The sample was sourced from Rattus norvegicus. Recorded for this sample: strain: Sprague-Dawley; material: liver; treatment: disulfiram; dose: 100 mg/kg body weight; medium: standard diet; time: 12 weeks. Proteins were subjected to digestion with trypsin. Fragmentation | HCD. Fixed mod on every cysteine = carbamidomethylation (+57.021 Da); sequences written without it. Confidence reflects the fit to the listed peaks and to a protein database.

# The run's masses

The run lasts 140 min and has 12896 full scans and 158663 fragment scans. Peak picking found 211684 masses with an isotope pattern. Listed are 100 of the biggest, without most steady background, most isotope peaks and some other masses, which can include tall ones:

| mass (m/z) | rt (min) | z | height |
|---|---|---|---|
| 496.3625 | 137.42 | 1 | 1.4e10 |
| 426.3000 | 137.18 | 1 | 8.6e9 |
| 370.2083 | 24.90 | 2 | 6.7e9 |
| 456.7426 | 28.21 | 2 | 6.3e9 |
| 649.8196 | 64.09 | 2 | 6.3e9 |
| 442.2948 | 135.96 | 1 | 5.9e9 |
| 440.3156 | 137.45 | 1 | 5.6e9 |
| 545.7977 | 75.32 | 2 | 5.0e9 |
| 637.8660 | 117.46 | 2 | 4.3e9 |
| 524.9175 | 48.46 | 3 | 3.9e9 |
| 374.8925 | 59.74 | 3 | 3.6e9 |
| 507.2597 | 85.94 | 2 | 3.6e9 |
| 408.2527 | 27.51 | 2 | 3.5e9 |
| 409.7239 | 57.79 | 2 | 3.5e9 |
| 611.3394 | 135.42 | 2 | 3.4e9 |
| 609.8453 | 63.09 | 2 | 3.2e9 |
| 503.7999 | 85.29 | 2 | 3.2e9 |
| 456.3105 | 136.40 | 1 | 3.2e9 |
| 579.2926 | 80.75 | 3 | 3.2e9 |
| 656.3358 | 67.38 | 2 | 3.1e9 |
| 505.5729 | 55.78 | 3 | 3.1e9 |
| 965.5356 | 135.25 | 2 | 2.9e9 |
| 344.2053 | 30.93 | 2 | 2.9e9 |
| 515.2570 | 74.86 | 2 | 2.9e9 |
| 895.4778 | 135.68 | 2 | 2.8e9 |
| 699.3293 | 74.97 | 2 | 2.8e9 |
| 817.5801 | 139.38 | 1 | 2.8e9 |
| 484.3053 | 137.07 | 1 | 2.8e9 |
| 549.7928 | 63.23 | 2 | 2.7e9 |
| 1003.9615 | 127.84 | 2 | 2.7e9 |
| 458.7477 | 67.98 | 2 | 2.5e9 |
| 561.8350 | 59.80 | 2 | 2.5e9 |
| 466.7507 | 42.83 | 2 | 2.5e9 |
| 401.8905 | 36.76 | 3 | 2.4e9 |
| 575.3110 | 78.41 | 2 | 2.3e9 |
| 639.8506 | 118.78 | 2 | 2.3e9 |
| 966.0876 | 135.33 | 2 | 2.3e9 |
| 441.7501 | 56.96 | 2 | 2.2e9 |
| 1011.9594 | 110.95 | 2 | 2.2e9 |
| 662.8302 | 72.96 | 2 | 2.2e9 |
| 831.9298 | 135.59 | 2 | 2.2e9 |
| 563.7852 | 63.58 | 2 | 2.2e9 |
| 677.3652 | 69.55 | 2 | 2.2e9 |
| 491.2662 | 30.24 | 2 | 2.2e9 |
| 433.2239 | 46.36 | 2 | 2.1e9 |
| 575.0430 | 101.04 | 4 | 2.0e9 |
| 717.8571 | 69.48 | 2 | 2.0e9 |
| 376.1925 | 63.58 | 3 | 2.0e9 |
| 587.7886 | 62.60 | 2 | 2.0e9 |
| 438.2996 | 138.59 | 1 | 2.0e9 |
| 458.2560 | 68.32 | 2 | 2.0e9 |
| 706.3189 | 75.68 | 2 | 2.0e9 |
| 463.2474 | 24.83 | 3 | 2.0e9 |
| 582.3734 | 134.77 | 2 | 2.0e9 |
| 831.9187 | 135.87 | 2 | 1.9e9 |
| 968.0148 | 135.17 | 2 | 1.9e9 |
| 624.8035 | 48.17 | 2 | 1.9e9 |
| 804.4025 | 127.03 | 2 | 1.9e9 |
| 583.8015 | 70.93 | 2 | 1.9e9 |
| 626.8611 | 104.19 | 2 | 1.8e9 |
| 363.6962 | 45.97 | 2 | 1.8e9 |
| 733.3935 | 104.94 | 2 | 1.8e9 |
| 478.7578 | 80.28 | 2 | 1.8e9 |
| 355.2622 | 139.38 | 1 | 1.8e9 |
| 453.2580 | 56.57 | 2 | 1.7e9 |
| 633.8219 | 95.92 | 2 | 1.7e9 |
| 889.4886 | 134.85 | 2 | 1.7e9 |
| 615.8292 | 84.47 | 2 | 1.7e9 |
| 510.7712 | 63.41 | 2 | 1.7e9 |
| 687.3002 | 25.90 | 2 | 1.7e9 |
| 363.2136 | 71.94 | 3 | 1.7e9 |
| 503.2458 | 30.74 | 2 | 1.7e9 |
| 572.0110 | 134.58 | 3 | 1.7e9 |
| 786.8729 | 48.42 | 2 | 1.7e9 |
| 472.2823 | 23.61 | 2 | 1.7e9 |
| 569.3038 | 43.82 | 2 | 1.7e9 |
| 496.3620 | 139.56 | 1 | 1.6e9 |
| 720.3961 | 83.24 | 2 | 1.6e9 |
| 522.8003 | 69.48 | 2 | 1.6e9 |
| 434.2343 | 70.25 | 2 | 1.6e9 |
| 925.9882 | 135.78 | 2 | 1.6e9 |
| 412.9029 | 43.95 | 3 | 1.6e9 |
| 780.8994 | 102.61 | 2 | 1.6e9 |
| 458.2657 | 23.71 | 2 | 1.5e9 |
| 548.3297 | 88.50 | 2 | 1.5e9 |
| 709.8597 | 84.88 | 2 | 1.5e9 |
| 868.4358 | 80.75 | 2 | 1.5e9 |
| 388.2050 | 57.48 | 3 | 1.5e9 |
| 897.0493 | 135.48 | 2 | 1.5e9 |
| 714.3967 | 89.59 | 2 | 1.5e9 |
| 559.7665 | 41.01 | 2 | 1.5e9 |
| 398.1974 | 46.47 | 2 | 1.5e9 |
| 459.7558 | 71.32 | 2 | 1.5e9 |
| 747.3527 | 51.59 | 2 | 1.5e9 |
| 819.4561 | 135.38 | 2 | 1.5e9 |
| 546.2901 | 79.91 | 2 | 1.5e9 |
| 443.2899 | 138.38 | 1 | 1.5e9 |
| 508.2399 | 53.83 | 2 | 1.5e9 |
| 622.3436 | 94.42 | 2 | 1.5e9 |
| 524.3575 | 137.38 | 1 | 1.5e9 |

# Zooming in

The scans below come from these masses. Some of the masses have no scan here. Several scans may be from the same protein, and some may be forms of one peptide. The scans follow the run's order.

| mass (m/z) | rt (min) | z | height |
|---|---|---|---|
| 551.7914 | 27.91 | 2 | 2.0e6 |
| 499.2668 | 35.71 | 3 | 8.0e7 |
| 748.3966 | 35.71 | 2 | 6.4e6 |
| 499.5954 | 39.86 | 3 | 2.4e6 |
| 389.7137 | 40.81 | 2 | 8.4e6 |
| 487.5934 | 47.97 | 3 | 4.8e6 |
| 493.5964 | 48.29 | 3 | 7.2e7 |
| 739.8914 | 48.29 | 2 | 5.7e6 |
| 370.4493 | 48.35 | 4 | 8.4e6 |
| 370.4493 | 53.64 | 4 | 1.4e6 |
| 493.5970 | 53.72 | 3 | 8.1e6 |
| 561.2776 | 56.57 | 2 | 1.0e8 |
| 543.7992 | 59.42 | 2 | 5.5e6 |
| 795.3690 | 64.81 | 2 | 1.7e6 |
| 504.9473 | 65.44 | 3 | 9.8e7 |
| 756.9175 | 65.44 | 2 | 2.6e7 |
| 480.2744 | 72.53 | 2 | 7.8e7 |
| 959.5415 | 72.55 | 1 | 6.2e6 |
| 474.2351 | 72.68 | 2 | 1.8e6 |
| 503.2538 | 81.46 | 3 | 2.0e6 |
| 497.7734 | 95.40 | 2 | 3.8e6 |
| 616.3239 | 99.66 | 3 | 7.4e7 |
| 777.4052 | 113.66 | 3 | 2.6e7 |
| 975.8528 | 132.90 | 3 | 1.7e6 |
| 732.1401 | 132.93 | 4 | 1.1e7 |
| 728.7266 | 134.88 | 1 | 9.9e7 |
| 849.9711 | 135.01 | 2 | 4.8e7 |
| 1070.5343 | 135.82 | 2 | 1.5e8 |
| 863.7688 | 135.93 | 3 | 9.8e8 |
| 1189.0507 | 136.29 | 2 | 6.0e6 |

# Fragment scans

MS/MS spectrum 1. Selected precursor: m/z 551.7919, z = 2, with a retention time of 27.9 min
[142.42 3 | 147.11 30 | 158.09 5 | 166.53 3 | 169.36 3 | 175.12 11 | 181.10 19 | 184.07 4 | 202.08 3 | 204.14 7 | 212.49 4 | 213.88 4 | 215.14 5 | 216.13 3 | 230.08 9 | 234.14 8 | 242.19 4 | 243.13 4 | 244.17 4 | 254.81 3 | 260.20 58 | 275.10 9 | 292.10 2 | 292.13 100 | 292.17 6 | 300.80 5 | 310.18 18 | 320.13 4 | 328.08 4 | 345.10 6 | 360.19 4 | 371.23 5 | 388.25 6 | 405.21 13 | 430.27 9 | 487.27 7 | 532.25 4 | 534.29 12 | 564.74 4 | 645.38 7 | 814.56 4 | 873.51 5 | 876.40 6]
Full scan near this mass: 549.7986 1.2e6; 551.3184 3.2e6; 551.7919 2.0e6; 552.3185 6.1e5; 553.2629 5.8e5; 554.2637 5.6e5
Proposed peptide: NDDLSKPVSK (0.98)
Peak annotations:
mz,ion
147.11,y1
430.27,y4
230.08,b2
234.14,y2
345.10,b3
371.23,y7-NH3++
873.51,y8
328.08,b3-NH3
216.13,y2-H2O
202.08,a2

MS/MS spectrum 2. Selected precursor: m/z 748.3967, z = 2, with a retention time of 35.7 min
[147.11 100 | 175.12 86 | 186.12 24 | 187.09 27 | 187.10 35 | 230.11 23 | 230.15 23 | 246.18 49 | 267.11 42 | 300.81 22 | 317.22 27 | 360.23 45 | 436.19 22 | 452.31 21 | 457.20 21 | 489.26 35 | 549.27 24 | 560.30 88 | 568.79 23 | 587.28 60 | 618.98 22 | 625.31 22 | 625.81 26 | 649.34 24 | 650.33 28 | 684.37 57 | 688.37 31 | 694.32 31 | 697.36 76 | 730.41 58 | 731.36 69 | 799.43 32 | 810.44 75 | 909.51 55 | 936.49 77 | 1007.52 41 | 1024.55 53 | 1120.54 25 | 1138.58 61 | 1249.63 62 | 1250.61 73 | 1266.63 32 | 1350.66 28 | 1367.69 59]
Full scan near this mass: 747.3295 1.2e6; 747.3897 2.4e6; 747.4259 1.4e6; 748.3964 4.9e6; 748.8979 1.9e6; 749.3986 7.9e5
Proposed peptide: KTQNDVLHAENVK (0.99)
Peak annotations:
mz,ion
147.11,y1
560.30,y5
936.49,b8
697.36,y6
810.44,y7
1250.61,b11
1249.63,y11-NH3
1138.58,y10
587.28,b5
1367.69,y12
909.51,y8
1024.55,y9
246.18,y2
360.23,y3
1007.52,b9
489.26,y4
799.43,b7
1266.63,y11
1350.66,y12-NH3
625.81,b11++
568.79,b10++
230.15,b2
230.11,TQ internal
625.31,y11-NH3++
457.20,QNDV internal

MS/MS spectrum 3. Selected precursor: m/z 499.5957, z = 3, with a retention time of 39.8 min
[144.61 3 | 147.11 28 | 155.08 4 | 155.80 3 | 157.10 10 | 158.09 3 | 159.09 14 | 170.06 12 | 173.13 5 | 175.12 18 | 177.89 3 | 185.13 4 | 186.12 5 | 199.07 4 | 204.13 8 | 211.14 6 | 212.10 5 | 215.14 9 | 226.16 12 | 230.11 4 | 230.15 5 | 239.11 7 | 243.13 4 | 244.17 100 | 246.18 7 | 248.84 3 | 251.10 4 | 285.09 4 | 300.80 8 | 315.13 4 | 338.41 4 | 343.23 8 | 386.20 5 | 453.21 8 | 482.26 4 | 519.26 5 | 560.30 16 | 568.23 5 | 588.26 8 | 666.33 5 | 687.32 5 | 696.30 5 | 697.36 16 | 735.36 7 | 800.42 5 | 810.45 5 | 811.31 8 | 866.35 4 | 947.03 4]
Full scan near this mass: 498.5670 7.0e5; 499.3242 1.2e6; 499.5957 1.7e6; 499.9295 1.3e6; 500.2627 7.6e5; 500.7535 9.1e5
Against scan 2, the neutral mass is about 0.99 Da heavier. Recurring here: scan 2's b2, y1, y2, y5, y6 and y7. Moved by the same mass: scan 2's b5 to 588.26, b7 to 800.42.
Proposed peptide: KTQN[Deamidated]DVLHAENVK (0.75) or KTQ[Deamidated]NDVLHAENVK (0.25)
The peaks do not settle the modification site.
Peak annotations under the best match:
mz,ion
147.11,y1
560.30,y5
697.36,y6
588.26,b5
246.18,y2
810.45,y7
800.42,b7
230.15,b2
687.32,b6
315.13,AEN internal

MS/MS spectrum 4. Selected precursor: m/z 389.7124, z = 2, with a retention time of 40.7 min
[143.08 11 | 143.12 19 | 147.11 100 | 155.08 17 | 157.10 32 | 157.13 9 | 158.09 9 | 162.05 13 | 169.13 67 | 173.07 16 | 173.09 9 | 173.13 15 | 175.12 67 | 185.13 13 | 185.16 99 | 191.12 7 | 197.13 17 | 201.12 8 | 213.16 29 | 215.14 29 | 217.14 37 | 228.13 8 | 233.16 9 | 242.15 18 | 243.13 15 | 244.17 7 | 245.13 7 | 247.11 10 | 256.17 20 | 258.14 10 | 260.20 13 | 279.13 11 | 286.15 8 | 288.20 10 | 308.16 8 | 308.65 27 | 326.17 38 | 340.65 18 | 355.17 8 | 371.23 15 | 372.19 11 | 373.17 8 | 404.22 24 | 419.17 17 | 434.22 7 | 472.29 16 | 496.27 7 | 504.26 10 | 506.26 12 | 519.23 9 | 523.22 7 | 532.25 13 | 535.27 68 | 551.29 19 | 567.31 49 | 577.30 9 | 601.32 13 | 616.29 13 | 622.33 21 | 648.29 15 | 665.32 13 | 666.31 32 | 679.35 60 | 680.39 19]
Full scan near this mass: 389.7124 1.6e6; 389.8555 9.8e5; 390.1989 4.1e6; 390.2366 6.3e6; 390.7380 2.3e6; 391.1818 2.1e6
Proposed peptide: VGAFSAAR (0.99)
Peak annotations:
mz,ion
175.12,y1
679.35,y7
157.10,b2
404.22,y4
622.33,y6
551.29,y5
158.09,y1-NH3
228.13,b3

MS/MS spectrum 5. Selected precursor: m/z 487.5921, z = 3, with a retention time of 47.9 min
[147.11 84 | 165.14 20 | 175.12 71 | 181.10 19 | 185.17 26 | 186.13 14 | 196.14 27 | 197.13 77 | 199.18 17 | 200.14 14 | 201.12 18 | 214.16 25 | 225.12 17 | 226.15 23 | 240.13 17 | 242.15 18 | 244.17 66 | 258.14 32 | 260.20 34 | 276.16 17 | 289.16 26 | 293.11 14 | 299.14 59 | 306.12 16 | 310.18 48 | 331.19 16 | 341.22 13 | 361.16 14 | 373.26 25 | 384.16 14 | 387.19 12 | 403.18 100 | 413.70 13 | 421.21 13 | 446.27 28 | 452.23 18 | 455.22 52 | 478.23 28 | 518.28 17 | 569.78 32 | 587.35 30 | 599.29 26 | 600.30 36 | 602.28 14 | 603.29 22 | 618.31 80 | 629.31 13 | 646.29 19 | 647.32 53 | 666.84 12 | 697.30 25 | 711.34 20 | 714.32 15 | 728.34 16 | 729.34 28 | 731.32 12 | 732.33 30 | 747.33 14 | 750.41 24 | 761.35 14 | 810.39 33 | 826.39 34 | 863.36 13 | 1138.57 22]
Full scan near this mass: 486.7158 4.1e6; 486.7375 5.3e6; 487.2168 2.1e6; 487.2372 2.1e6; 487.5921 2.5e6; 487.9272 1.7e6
Proposed peptide: KPPPD[Dehydrated]GHYVDVVR (0.85)
Peak annotations:
mz,ion
618.31,y11++
175.12,y1
569.78,y10++
587.35,y5
373.26,y3
750.41,y6
226.15,b2
1138.57,y10
666.84,y12++

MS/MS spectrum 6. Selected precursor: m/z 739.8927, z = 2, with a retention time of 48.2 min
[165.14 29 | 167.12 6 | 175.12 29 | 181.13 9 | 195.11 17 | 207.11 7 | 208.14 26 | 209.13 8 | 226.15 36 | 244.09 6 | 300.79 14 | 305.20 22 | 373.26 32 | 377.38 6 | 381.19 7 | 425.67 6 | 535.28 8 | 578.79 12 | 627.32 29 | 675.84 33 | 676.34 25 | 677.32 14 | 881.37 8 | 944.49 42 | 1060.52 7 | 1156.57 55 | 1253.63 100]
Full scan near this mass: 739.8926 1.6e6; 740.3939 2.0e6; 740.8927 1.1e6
Compared with scan 5, this peptide measures about 18.02 Da heavier. The peaks in common include that scan's b2, y1 and y3. Moved by the same mass, divided by the ion's charge: that scan's y10 to 1156.57, y10++ to 578.79, y11++ to 627.32, y12++ to 675.84.
Proposed peptide: KPPPDGHYVDVVR (0.99)
Peak annotations:
mz,ion
1253.63,y11
1156.57,y10
944.49,y8
226.15,b2
675.84,y12++
373.26,y3
175.12,y1
627.32,y11++
208.14,b2-H2O
305.20,b3-H2O
195.11,PP internal
578.79,y10++
535.28,b5
209.13,b2-NH3
167.12,PP-CO internal

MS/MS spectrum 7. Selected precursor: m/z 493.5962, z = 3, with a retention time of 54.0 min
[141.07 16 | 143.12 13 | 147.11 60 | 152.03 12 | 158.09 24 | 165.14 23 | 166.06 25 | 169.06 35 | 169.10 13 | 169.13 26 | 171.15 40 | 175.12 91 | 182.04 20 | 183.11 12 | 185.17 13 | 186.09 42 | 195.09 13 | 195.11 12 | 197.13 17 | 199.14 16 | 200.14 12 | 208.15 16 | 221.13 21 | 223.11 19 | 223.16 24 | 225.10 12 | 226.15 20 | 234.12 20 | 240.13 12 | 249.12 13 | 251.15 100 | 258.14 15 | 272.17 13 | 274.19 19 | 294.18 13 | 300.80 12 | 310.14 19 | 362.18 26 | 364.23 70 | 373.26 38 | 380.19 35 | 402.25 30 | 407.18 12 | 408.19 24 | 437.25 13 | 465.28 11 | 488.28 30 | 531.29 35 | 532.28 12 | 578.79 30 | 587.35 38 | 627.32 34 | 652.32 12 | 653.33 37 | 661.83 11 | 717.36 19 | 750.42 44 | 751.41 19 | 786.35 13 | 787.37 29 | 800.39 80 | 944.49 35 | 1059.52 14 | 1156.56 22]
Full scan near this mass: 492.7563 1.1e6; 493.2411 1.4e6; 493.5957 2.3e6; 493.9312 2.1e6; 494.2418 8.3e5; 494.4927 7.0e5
Same neutral mass as scan 6, in a different charge state, but 6 min later. Shared peaks include that scan's b2, y1, y3, y8, y10, y10++ and y11++.
Proposed peptide: KPPPDGHYVDVVR (0.99)
Peak annotations:
mz,ion
175.12,y1
750.42,y6
373.26,y3
587.35,y5
944.49,y8
627.32,y11++
578.79,y10++
488.28,y4
402.25,b4-H2O
158.09,y1-NH3
1156.56,y10
226.15,b2
274.19,y2
310.14,PPD internal
208.15,b2-H2O
1059.52,y9
294.18,y5++

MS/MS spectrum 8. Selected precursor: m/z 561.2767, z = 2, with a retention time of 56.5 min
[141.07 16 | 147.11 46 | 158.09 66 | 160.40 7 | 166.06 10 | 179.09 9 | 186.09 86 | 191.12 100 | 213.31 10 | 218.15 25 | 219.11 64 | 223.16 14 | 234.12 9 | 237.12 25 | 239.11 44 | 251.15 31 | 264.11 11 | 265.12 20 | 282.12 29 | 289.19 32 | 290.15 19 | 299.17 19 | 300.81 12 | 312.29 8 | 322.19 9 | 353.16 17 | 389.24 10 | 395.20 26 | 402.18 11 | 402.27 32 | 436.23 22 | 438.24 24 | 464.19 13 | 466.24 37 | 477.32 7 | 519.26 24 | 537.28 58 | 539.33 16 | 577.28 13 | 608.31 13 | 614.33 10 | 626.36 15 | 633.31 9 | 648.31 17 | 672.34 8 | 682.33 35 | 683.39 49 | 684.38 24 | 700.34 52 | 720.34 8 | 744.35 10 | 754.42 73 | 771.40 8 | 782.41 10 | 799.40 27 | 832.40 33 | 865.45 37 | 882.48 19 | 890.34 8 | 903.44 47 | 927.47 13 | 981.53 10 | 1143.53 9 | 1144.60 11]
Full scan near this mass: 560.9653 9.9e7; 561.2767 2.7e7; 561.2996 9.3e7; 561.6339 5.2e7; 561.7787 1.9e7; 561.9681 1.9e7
Proposed peptide: AFAAQEDLEK (0.99)
Peak annotations:
mz,ion
191.12,a2
219.11,b2
903.44,y8
147.11,y1
832.40,y7
290.15,b3
389.24,y3
744.35,y6-NH3
633.31,y5
Likely interfering peptide: NAIHTYVQAGSHIAAK, 3+, precursor 560.97. Ions: b2 186.09, y2 218.15, y3 289.19, b3 299.17, y4 402.27, b4 436.23, b5 537.28, y5 539.33, y6 626.36, b6 700.34, y8 754.42, b7 799.40, y9 882.48, b8 927.47, y11 1144.60

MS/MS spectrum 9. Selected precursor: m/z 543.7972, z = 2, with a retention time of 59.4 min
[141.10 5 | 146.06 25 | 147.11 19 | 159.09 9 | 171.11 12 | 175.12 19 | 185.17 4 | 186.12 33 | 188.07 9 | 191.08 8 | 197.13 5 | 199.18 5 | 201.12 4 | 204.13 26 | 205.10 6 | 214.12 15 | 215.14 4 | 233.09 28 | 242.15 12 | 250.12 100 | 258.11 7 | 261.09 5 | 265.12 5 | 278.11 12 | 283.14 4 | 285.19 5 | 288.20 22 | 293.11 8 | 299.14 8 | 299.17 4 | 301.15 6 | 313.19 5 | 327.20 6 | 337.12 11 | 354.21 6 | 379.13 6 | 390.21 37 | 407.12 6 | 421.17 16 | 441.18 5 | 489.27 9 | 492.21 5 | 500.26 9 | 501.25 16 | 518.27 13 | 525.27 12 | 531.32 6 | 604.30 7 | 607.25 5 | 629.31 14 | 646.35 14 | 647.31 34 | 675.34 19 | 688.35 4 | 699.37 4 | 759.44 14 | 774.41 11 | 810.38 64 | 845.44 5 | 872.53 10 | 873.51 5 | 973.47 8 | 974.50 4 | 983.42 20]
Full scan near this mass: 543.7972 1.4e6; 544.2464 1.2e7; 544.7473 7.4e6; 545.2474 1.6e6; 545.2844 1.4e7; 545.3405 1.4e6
Proposed peptide: LGAAVADSGIGR (0.90)
Peak annotations:
mz,ion
175.12,y1
675.34,y7
171.11,b2
242.15,b3
774.41,y8
489.27,y5
604.30,y6
845.44,y9
285.19,a4
313.19,b4
Likely interfering peptide: NYYEQWGK, 2+, precursor 544.25. Ions: y1 147.11, y2 204.13, b2 278.11, y3 390.21, b3 441.18, y4 518.27, y5 647.31, y6 810.38

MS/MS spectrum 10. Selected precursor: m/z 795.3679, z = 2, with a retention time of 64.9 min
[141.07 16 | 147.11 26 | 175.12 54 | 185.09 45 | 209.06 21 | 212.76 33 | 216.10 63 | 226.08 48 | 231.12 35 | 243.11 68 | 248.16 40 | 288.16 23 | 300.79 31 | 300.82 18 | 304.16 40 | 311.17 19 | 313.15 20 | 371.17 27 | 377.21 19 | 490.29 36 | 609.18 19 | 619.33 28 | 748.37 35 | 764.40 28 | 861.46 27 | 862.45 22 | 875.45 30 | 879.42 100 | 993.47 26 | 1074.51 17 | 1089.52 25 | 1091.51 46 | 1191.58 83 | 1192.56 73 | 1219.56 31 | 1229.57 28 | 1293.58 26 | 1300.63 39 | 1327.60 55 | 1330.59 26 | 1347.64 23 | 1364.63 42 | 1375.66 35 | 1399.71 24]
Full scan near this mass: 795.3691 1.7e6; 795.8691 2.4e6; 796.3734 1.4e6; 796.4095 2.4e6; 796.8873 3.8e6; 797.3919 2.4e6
Proposed peptide: NQQQDDIEELETK (0.99)
Peak annotations:
mz,ion
243.11,b2
226.08,b2-NH3
1091.51,y9
248.16,y2
490.29,y4
748.37,y6
1219.56,y10
619.33,y5
371.17,b3
861.46,y7
1330.59,y11-NH3
147.11,y1
1347.64,y11
377.21,y3

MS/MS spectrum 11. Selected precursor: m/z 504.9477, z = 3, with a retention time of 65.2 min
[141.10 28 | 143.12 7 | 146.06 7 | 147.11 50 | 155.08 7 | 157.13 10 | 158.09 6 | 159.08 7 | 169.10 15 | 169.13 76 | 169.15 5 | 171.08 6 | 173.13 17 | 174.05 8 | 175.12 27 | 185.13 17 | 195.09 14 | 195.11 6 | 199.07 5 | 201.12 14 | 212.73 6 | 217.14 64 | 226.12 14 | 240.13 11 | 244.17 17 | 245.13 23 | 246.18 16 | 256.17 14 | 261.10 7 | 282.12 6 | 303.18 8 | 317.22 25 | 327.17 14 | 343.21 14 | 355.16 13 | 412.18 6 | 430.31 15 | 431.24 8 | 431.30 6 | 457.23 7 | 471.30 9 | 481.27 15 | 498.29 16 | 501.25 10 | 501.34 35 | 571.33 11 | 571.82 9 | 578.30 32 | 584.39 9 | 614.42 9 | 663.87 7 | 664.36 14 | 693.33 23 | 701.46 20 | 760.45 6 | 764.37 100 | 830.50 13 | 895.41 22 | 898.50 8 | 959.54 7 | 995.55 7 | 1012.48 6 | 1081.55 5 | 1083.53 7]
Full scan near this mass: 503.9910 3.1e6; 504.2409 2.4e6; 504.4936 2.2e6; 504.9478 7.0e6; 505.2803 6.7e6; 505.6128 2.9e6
Proposed peptide: APQEKEESLALAVK (0.99)
Peak annotations:
mz,ion
147.11,y1
501.34,y5
141.10,a2
317.22,y3
701.46,y7
246.18,y2
430.31,y4
481.27,y13+++
169.10,b2
256.17,ALA internal
664.36,y12-NH3++
830.50,y8
355.16,PQE internal
614.42,y6
663.87,y12-H2O++
959.54,y9
1083.53,b10
1012.48,b9

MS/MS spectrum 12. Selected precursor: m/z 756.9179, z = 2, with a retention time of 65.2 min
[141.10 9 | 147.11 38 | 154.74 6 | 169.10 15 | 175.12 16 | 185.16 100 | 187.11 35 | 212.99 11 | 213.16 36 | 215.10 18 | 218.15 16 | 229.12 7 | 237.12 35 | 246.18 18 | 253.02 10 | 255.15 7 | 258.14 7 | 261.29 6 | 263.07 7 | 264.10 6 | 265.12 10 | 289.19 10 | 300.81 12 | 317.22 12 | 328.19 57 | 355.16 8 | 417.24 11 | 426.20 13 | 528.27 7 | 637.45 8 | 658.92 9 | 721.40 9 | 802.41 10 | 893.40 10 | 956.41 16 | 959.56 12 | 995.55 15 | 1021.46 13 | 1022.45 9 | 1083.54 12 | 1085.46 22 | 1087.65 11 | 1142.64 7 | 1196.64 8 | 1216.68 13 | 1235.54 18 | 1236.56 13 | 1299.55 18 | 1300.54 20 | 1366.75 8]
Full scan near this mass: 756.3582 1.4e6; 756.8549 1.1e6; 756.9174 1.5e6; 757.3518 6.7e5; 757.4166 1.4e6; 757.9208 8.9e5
The same neutral mass as scan 11, in a different charge state and at about the same time. The peaks in common include scan 11's b2, b10, y1, y2, y3 and y9.
Proposed peptide: APQEKEESLALAVK (0.99)
Peak annotations:
mz,ion
147.11,y1
246.18,y2
169.10,b2
1216.68,y11
426.20,b4
1083.54,b10
959.56,y9
317.22,y3
1087.65,y10
141.10,a2
721.40,y13++
355.16,PQE internal
1196.64,b11

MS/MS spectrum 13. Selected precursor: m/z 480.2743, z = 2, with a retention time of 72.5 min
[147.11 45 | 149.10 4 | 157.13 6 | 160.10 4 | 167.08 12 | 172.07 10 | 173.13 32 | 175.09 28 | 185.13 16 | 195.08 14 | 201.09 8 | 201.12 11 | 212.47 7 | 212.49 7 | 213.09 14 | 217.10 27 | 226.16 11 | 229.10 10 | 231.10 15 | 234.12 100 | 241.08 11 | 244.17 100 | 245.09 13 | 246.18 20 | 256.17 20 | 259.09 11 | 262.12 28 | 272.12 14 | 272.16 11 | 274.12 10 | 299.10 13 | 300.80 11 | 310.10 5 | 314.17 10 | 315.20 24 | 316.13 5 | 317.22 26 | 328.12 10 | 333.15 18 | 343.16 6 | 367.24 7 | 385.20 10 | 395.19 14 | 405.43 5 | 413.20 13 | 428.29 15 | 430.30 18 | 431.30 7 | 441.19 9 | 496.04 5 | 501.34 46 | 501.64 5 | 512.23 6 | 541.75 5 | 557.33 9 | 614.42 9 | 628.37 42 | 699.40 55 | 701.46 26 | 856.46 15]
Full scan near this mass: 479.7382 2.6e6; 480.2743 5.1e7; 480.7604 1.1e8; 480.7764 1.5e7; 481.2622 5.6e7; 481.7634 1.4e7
Relative to scan 12, the neutral mass is about 553.29 Da lighter. Shared peaks include scan 12's y1, y2 and y3.
Proposed peptide: EESLALAVK (0.99)
Peak annotations:
mz,ion
501.34,y5
147.11,y1
317.22,y3
701.46,y7
246.18,y2
256.17,ALA internal
430.30,y4
231.10,a2
259.09,b2
241.08,b2-H2O
272.16,SLA internal
328.12,b3-H2O
614.42,y6
441.19,b4-H2O
512.23,b5-H2O
Likely interfering peptide: NFAAELAPK, 2+, precursor 480.76. Ions: y2 244.17, b2 262.12, y3 315.20, b3 333.15, y4 428.29, y5 557.33, y6 628.37, y7 699.40

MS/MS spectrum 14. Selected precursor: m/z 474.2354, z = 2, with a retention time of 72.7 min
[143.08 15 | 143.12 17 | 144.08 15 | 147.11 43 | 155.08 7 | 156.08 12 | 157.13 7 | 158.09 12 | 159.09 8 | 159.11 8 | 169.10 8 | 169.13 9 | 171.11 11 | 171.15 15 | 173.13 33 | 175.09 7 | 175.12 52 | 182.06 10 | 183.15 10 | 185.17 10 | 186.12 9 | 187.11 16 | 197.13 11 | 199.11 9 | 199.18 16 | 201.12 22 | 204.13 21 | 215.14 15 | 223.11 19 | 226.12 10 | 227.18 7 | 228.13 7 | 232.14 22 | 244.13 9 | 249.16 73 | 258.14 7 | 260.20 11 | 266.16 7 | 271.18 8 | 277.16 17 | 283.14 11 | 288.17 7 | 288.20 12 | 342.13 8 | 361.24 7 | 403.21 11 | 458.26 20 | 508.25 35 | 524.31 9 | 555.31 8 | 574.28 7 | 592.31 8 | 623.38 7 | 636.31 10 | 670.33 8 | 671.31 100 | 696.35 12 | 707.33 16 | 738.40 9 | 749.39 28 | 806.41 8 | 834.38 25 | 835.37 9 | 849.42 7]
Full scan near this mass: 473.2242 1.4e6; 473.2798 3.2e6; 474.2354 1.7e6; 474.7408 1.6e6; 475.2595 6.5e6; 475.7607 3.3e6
Proposed peptide: LYYFQ[Deamidated]GR (0.98)
Peak annotations:
mz,ion
671.31,y5
249.16,a2
175.12,y1
508.25,y4
834.38,y6
232.14,y2
277.16,b2
158.09,y1-NH3

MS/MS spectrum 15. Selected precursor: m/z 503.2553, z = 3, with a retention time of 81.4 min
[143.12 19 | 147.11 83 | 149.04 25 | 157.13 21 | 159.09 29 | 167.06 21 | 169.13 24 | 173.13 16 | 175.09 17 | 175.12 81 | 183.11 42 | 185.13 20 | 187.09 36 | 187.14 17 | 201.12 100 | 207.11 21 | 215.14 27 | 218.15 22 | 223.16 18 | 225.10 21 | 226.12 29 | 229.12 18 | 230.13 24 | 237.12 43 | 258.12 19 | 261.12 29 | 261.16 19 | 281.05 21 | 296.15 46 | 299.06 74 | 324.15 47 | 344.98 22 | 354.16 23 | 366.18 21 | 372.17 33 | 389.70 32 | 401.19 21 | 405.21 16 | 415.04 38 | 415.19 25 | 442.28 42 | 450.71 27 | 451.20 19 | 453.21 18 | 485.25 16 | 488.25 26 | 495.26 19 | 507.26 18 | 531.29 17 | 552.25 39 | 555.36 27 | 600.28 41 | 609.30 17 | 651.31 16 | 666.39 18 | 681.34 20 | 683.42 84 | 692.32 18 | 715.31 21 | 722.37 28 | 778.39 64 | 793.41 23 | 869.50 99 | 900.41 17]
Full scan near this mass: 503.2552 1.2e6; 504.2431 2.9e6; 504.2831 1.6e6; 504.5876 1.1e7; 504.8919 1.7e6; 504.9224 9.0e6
Proposed peptide: [Gln->pyro-Glu]-QAVHCIHAIFSNK (0.90)
Peak annotations:
mz,ion
147.11,y1
450.71,b8++
415.19,b7++
401.19,b4-H2O
495.26,y4
261.16,y2
692.32,b6
507.26,b9++
900.41,b8

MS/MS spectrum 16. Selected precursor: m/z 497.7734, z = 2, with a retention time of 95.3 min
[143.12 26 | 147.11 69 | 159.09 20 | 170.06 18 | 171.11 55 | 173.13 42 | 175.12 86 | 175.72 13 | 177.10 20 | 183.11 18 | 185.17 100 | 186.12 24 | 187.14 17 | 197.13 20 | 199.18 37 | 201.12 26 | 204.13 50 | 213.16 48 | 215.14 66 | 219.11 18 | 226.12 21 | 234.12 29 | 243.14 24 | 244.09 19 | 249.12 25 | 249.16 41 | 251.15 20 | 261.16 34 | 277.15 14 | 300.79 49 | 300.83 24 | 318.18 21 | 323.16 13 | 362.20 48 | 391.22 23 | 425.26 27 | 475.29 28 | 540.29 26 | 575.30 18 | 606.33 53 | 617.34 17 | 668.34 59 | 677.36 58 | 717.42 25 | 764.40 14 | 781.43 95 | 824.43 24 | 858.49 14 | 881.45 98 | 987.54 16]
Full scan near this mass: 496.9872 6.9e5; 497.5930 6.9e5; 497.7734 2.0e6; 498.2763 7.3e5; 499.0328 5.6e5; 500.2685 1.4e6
Proposed peptide: IGFAMLTNK (0.99)
Peak annotations:
mz,ion
881.45,y8
147.11,y1
677.36,y6
171.11,b2
606.33,y5
362.20,y3
261.16,y2
475.29,y4
143.12,a2
824.43,y7
318.18,b3

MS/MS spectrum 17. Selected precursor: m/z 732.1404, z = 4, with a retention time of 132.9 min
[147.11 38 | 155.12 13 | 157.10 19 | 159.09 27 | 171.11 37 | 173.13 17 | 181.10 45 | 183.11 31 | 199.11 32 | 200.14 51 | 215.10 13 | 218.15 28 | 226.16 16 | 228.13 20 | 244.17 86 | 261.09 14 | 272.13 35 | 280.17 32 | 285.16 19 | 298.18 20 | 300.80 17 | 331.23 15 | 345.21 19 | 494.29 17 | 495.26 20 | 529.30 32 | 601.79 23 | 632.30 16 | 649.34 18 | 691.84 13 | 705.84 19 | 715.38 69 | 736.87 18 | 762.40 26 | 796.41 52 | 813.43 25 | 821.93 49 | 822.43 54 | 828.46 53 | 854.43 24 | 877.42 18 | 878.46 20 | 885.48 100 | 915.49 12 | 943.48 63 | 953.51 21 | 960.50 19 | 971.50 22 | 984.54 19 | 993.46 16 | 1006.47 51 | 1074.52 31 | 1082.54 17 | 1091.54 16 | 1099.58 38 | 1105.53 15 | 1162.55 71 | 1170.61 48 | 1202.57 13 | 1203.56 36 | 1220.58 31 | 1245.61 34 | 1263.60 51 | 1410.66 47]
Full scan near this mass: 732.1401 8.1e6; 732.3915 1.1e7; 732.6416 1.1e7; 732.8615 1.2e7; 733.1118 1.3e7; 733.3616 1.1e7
Proposed peptide: KGTELWLGVDALGLNIYEHDDKLTPK (0.99)
Peak annotations:
mz,ion
885.48,b8
244.17,y2
715.38,b6
822.43,y14++ iso1
828.46,b7
821.93,y14++
1170.61,b11
147.11,y1
1099.58,b10
272.13,GVD internal
1245.61,y10
529.30,b5
159.09,Imm-W
971.50,y17++
953.51,y8
878.46,y15++
345.21,y3
285.16,GLN internal
984.54,b9
736.87,y12++
1082.54,y9
226.16,y2-H2O
Likely interfering peptide: QVQRPGFFMEPTVFTGVEDHMYLAK, 4+, precursor 732.61. Ions: y2 218.15, b2 228.13, y3 331.23, y4 494.29, y6 762.40, b7 813.43, y7 877.42, b8 960.50, y8 1006.47, y9 1105.53, y10 1162.55, y11 1263.60, y12 1410.66

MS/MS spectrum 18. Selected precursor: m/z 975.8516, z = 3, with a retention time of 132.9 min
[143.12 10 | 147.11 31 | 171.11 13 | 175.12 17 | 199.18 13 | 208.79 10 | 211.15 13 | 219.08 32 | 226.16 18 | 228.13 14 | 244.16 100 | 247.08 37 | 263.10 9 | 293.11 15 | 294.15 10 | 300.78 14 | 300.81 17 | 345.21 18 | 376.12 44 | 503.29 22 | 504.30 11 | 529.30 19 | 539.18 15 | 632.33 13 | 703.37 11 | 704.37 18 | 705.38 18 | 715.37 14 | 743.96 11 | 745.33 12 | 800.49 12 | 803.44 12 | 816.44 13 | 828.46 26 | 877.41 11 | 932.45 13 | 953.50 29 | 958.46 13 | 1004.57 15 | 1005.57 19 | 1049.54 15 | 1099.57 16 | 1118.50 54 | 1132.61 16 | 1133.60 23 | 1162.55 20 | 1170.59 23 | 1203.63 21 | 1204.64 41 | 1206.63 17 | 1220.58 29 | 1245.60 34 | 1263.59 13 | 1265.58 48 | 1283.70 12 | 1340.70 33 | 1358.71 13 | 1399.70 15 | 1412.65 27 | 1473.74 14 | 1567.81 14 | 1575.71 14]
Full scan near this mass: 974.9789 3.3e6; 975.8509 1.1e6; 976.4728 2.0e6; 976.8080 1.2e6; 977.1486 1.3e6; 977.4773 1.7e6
Same neutral mass as scan 17, at another charge and at about the same time. Recurring here: scan 17's b6, b7, b10, y1, y2, y3, y8 and y10.
Proposed peptide: KGTELWLGVDALGLNIYEHDDKLTPK (0.99)
Peak annotations:
mz,ion
244.16,y2
1245.60,y10
1340.70,b13
147.11,y1
953.50,y8
828.46,b7
1170.59,b21++
529.30,b5
345.21,y3
226.16,y2-H2O
1099.57,b10
1049.54,y19++
715.37,b6
1567.81,y13-H2O
816.44,y7
1358.71,y11
1283.70,b12

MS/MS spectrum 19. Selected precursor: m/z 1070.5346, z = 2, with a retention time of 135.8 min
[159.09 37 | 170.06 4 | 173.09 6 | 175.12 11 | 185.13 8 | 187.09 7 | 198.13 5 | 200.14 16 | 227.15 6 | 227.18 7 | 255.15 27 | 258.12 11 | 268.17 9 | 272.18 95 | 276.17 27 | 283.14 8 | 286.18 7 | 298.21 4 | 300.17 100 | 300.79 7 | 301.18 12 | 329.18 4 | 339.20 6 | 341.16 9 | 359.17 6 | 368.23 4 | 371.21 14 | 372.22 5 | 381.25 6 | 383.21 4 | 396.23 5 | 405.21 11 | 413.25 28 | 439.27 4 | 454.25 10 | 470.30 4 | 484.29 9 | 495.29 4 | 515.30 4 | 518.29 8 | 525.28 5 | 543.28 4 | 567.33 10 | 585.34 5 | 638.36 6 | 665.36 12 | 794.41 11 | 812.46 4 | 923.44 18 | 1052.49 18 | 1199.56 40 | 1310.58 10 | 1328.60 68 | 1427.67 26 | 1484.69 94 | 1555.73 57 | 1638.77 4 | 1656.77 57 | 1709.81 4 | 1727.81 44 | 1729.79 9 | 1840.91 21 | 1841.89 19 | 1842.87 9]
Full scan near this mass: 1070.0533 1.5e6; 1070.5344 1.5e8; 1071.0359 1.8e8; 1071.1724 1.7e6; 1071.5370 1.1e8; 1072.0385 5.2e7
Proposed peptide: WLLATAGVEFEEEFLETR (0.99)
Peak annotations:
mz,ion
300.17,b2
272.18,a2
1484.69,y12
1328.60,y10
1656.77,y14
1555.73,y13
1727.81,y15
1199.56,y9
159.09,Imm-W
413.25,b3
276.17,y2
1427.67,y11
1840.91,y16
1052.49,y8
923.44,y7
665.36,y5
794.41,y6
175.12,y1
405.21,y3
567.33,b5-H2O
1310.58,y10-H2O
484.29,b4
268.17,LAT-H2O internal
518.29,y4
185.13,LA internal
227.18,LL internal
286.18,LAT internal
638.36,b6-H2O
173.09,AT internal
585.34,b5
812.46,b8
1709.81,y15-H2O
1638.77,y14-H2O
298.21,LLA internal
329.18,TAGV internal

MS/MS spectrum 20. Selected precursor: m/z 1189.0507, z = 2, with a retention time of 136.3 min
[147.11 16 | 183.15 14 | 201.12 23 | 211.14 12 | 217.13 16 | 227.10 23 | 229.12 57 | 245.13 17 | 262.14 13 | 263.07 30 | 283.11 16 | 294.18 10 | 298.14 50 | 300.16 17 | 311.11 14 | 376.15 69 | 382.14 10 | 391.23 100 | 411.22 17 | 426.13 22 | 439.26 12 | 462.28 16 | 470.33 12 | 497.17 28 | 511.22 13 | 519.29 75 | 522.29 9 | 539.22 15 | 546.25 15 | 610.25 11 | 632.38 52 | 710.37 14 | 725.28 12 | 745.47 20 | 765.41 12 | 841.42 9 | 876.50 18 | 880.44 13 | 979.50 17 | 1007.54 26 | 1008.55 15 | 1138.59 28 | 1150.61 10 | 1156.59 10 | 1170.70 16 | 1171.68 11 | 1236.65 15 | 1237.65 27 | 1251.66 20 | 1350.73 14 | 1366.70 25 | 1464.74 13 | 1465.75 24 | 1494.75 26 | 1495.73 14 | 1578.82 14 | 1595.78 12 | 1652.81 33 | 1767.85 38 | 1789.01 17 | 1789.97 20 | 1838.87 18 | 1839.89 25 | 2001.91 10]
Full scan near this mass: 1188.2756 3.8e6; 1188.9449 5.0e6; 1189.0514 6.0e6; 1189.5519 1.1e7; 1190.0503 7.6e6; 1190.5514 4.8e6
Proposed peptide: IDM[Oxidation]YADGTQDLMMMIIGAPFK (0.99)
Peak annotations:
mz,ion
391.23,y3
519.29,y5
376.15,b3
229.12,b2
632.38,y6
1767.85,y16
1652.81,y15
263.07,DM[Oxidation] internal
1138.59,y10
497.17,DM[Oxidation]YA internal
1494.75,y13
1007.54,y9
1366.70,y12
201.12,a2
426.13,DM[Oxidation]Y internal
745.47,y7
1251.66,y11
1838.87,y17
876.50,y8
245.13,LM internal
147.11,y1
462.28,y4
283.11,M[Oxidation]Y-CO internal
546.25,b5-CH4SO
539.22,b4
311.11,M[Oxidation]Y internal
511.22,a4
1595.78,y14
725.28,b6
610.25,b5
294.18,y2
382.14,M[Oxidation]YA internal
2001.91,y18

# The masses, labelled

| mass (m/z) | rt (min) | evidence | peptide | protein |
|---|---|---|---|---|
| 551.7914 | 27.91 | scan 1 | NDDLSKPVSK | Pds5a |
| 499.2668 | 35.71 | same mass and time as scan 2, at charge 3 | KTQNDVLHAENVK | Rdx |
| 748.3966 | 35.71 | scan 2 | KTQNDVLHAENVK | Rdx |
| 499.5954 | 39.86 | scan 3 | KTQN[Deamidated]DVLHAENVK (site uncertain) | Rdx |
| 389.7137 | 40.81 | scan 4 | VGAFSAAR | Pros1 |
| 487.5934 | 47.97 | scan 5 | KPPPD[Dehydrated]GHYVDVVR | Gsta4 |
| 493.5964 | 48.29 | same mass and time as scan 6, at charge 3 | KPPPDGHYVDVVR | Gsta4 |
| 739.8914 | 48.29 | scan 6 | KPPPDGHYVDVVR | Gsta4 |
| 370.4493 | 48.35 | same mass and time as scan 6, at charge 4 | KPPPDGHYVDVVR | Gsta4 |
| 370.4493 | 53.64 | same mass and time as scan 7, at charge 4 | KPPPDGHYVDVVR | Gsta4 |
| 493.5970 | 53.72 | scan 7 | KPPPDGHYVDVVR | Gsta4 |
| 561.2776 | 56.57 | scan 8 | AFAAQEDLEK | Rdx |
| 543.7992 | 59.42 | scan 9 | LGAAVADSGIGR | Wnk1 |
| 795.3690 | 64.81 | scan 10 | NQQQDDIEELETK | Wnk1 |
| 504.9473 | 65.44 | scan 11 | APQEKEESLALAVK | Gsta4 |
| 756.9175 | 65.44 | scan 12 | APQEKEESLALAVK | Gsta4 |
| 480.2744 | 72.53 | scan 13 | EESLALAVK | Gsta4 |
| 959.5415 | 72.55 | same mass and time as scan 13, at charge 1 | EESLALAVK | Gsta4 |
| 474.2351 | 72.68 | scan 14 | LYYFQ[Deamidated]GR | Gsta4 |
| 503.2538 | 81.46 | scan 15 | [Gln->pyro-Glu]-QAVHCIHAIFSNK | Pds5a |
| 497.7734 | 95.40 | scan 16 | IGFAMLTNK | Pros1 |
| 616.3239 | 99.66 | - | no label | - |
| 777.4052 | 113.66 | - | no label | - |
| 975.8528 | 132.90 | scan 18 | KGTELWLGVDALGLNIYEHDDKLTPK | Rdx |
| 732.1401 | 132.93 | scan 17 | KGTELWLGVDALGLNIYEHDDKLTPK | Rdx |
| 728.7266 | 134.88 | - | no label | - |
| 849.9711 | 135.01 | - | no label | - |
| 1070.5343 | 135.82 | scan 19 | WLLATAGVEFEEEFLETR | Gsta4 |
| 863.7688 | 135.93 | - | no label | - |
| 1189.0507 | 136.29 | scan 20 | IDM[Oxidation]YADGTQDLMMMIIGAPFK | Gsta4 |

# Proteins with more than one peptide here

- Scans 1 and 15: 2 peptides of Sister chromatid cohesion protein PDS5 homolog A (Pds5a, A4L9P7). These scans cover residues 737-749 and 1284-1293 of its 1333 residues.
- Scans 2, 3, 8, 17 and 18: 3 peptides of Radixin (Rdx, Q5PQK5). These scans cover residues 253-278, 490-499 and 585-597 of its 645 residues.
- Scans 4 and 16: 2 peptides of Vitamin K-dependent protein S (Pros1, P53813). These scans cover residues 94-101 and 188-196 of its 675 residues.
- Scans 5, 6, 7, 11, 12, 13, 14, 19 and 20: 6 peptides of Glutathione S-transferase alpha-4 (Gsta4, P14942). These scans cover residues 7-13, 21-38, 92-126 and 205-217 of its 222 residues.
- Scans 9 and 10: 2 peptides of Serine/threonine-protein kinase WNK1 (Wnk1, Q9JIH7). These scans cover residues 37-48 and 198-210 of its 2126 residues.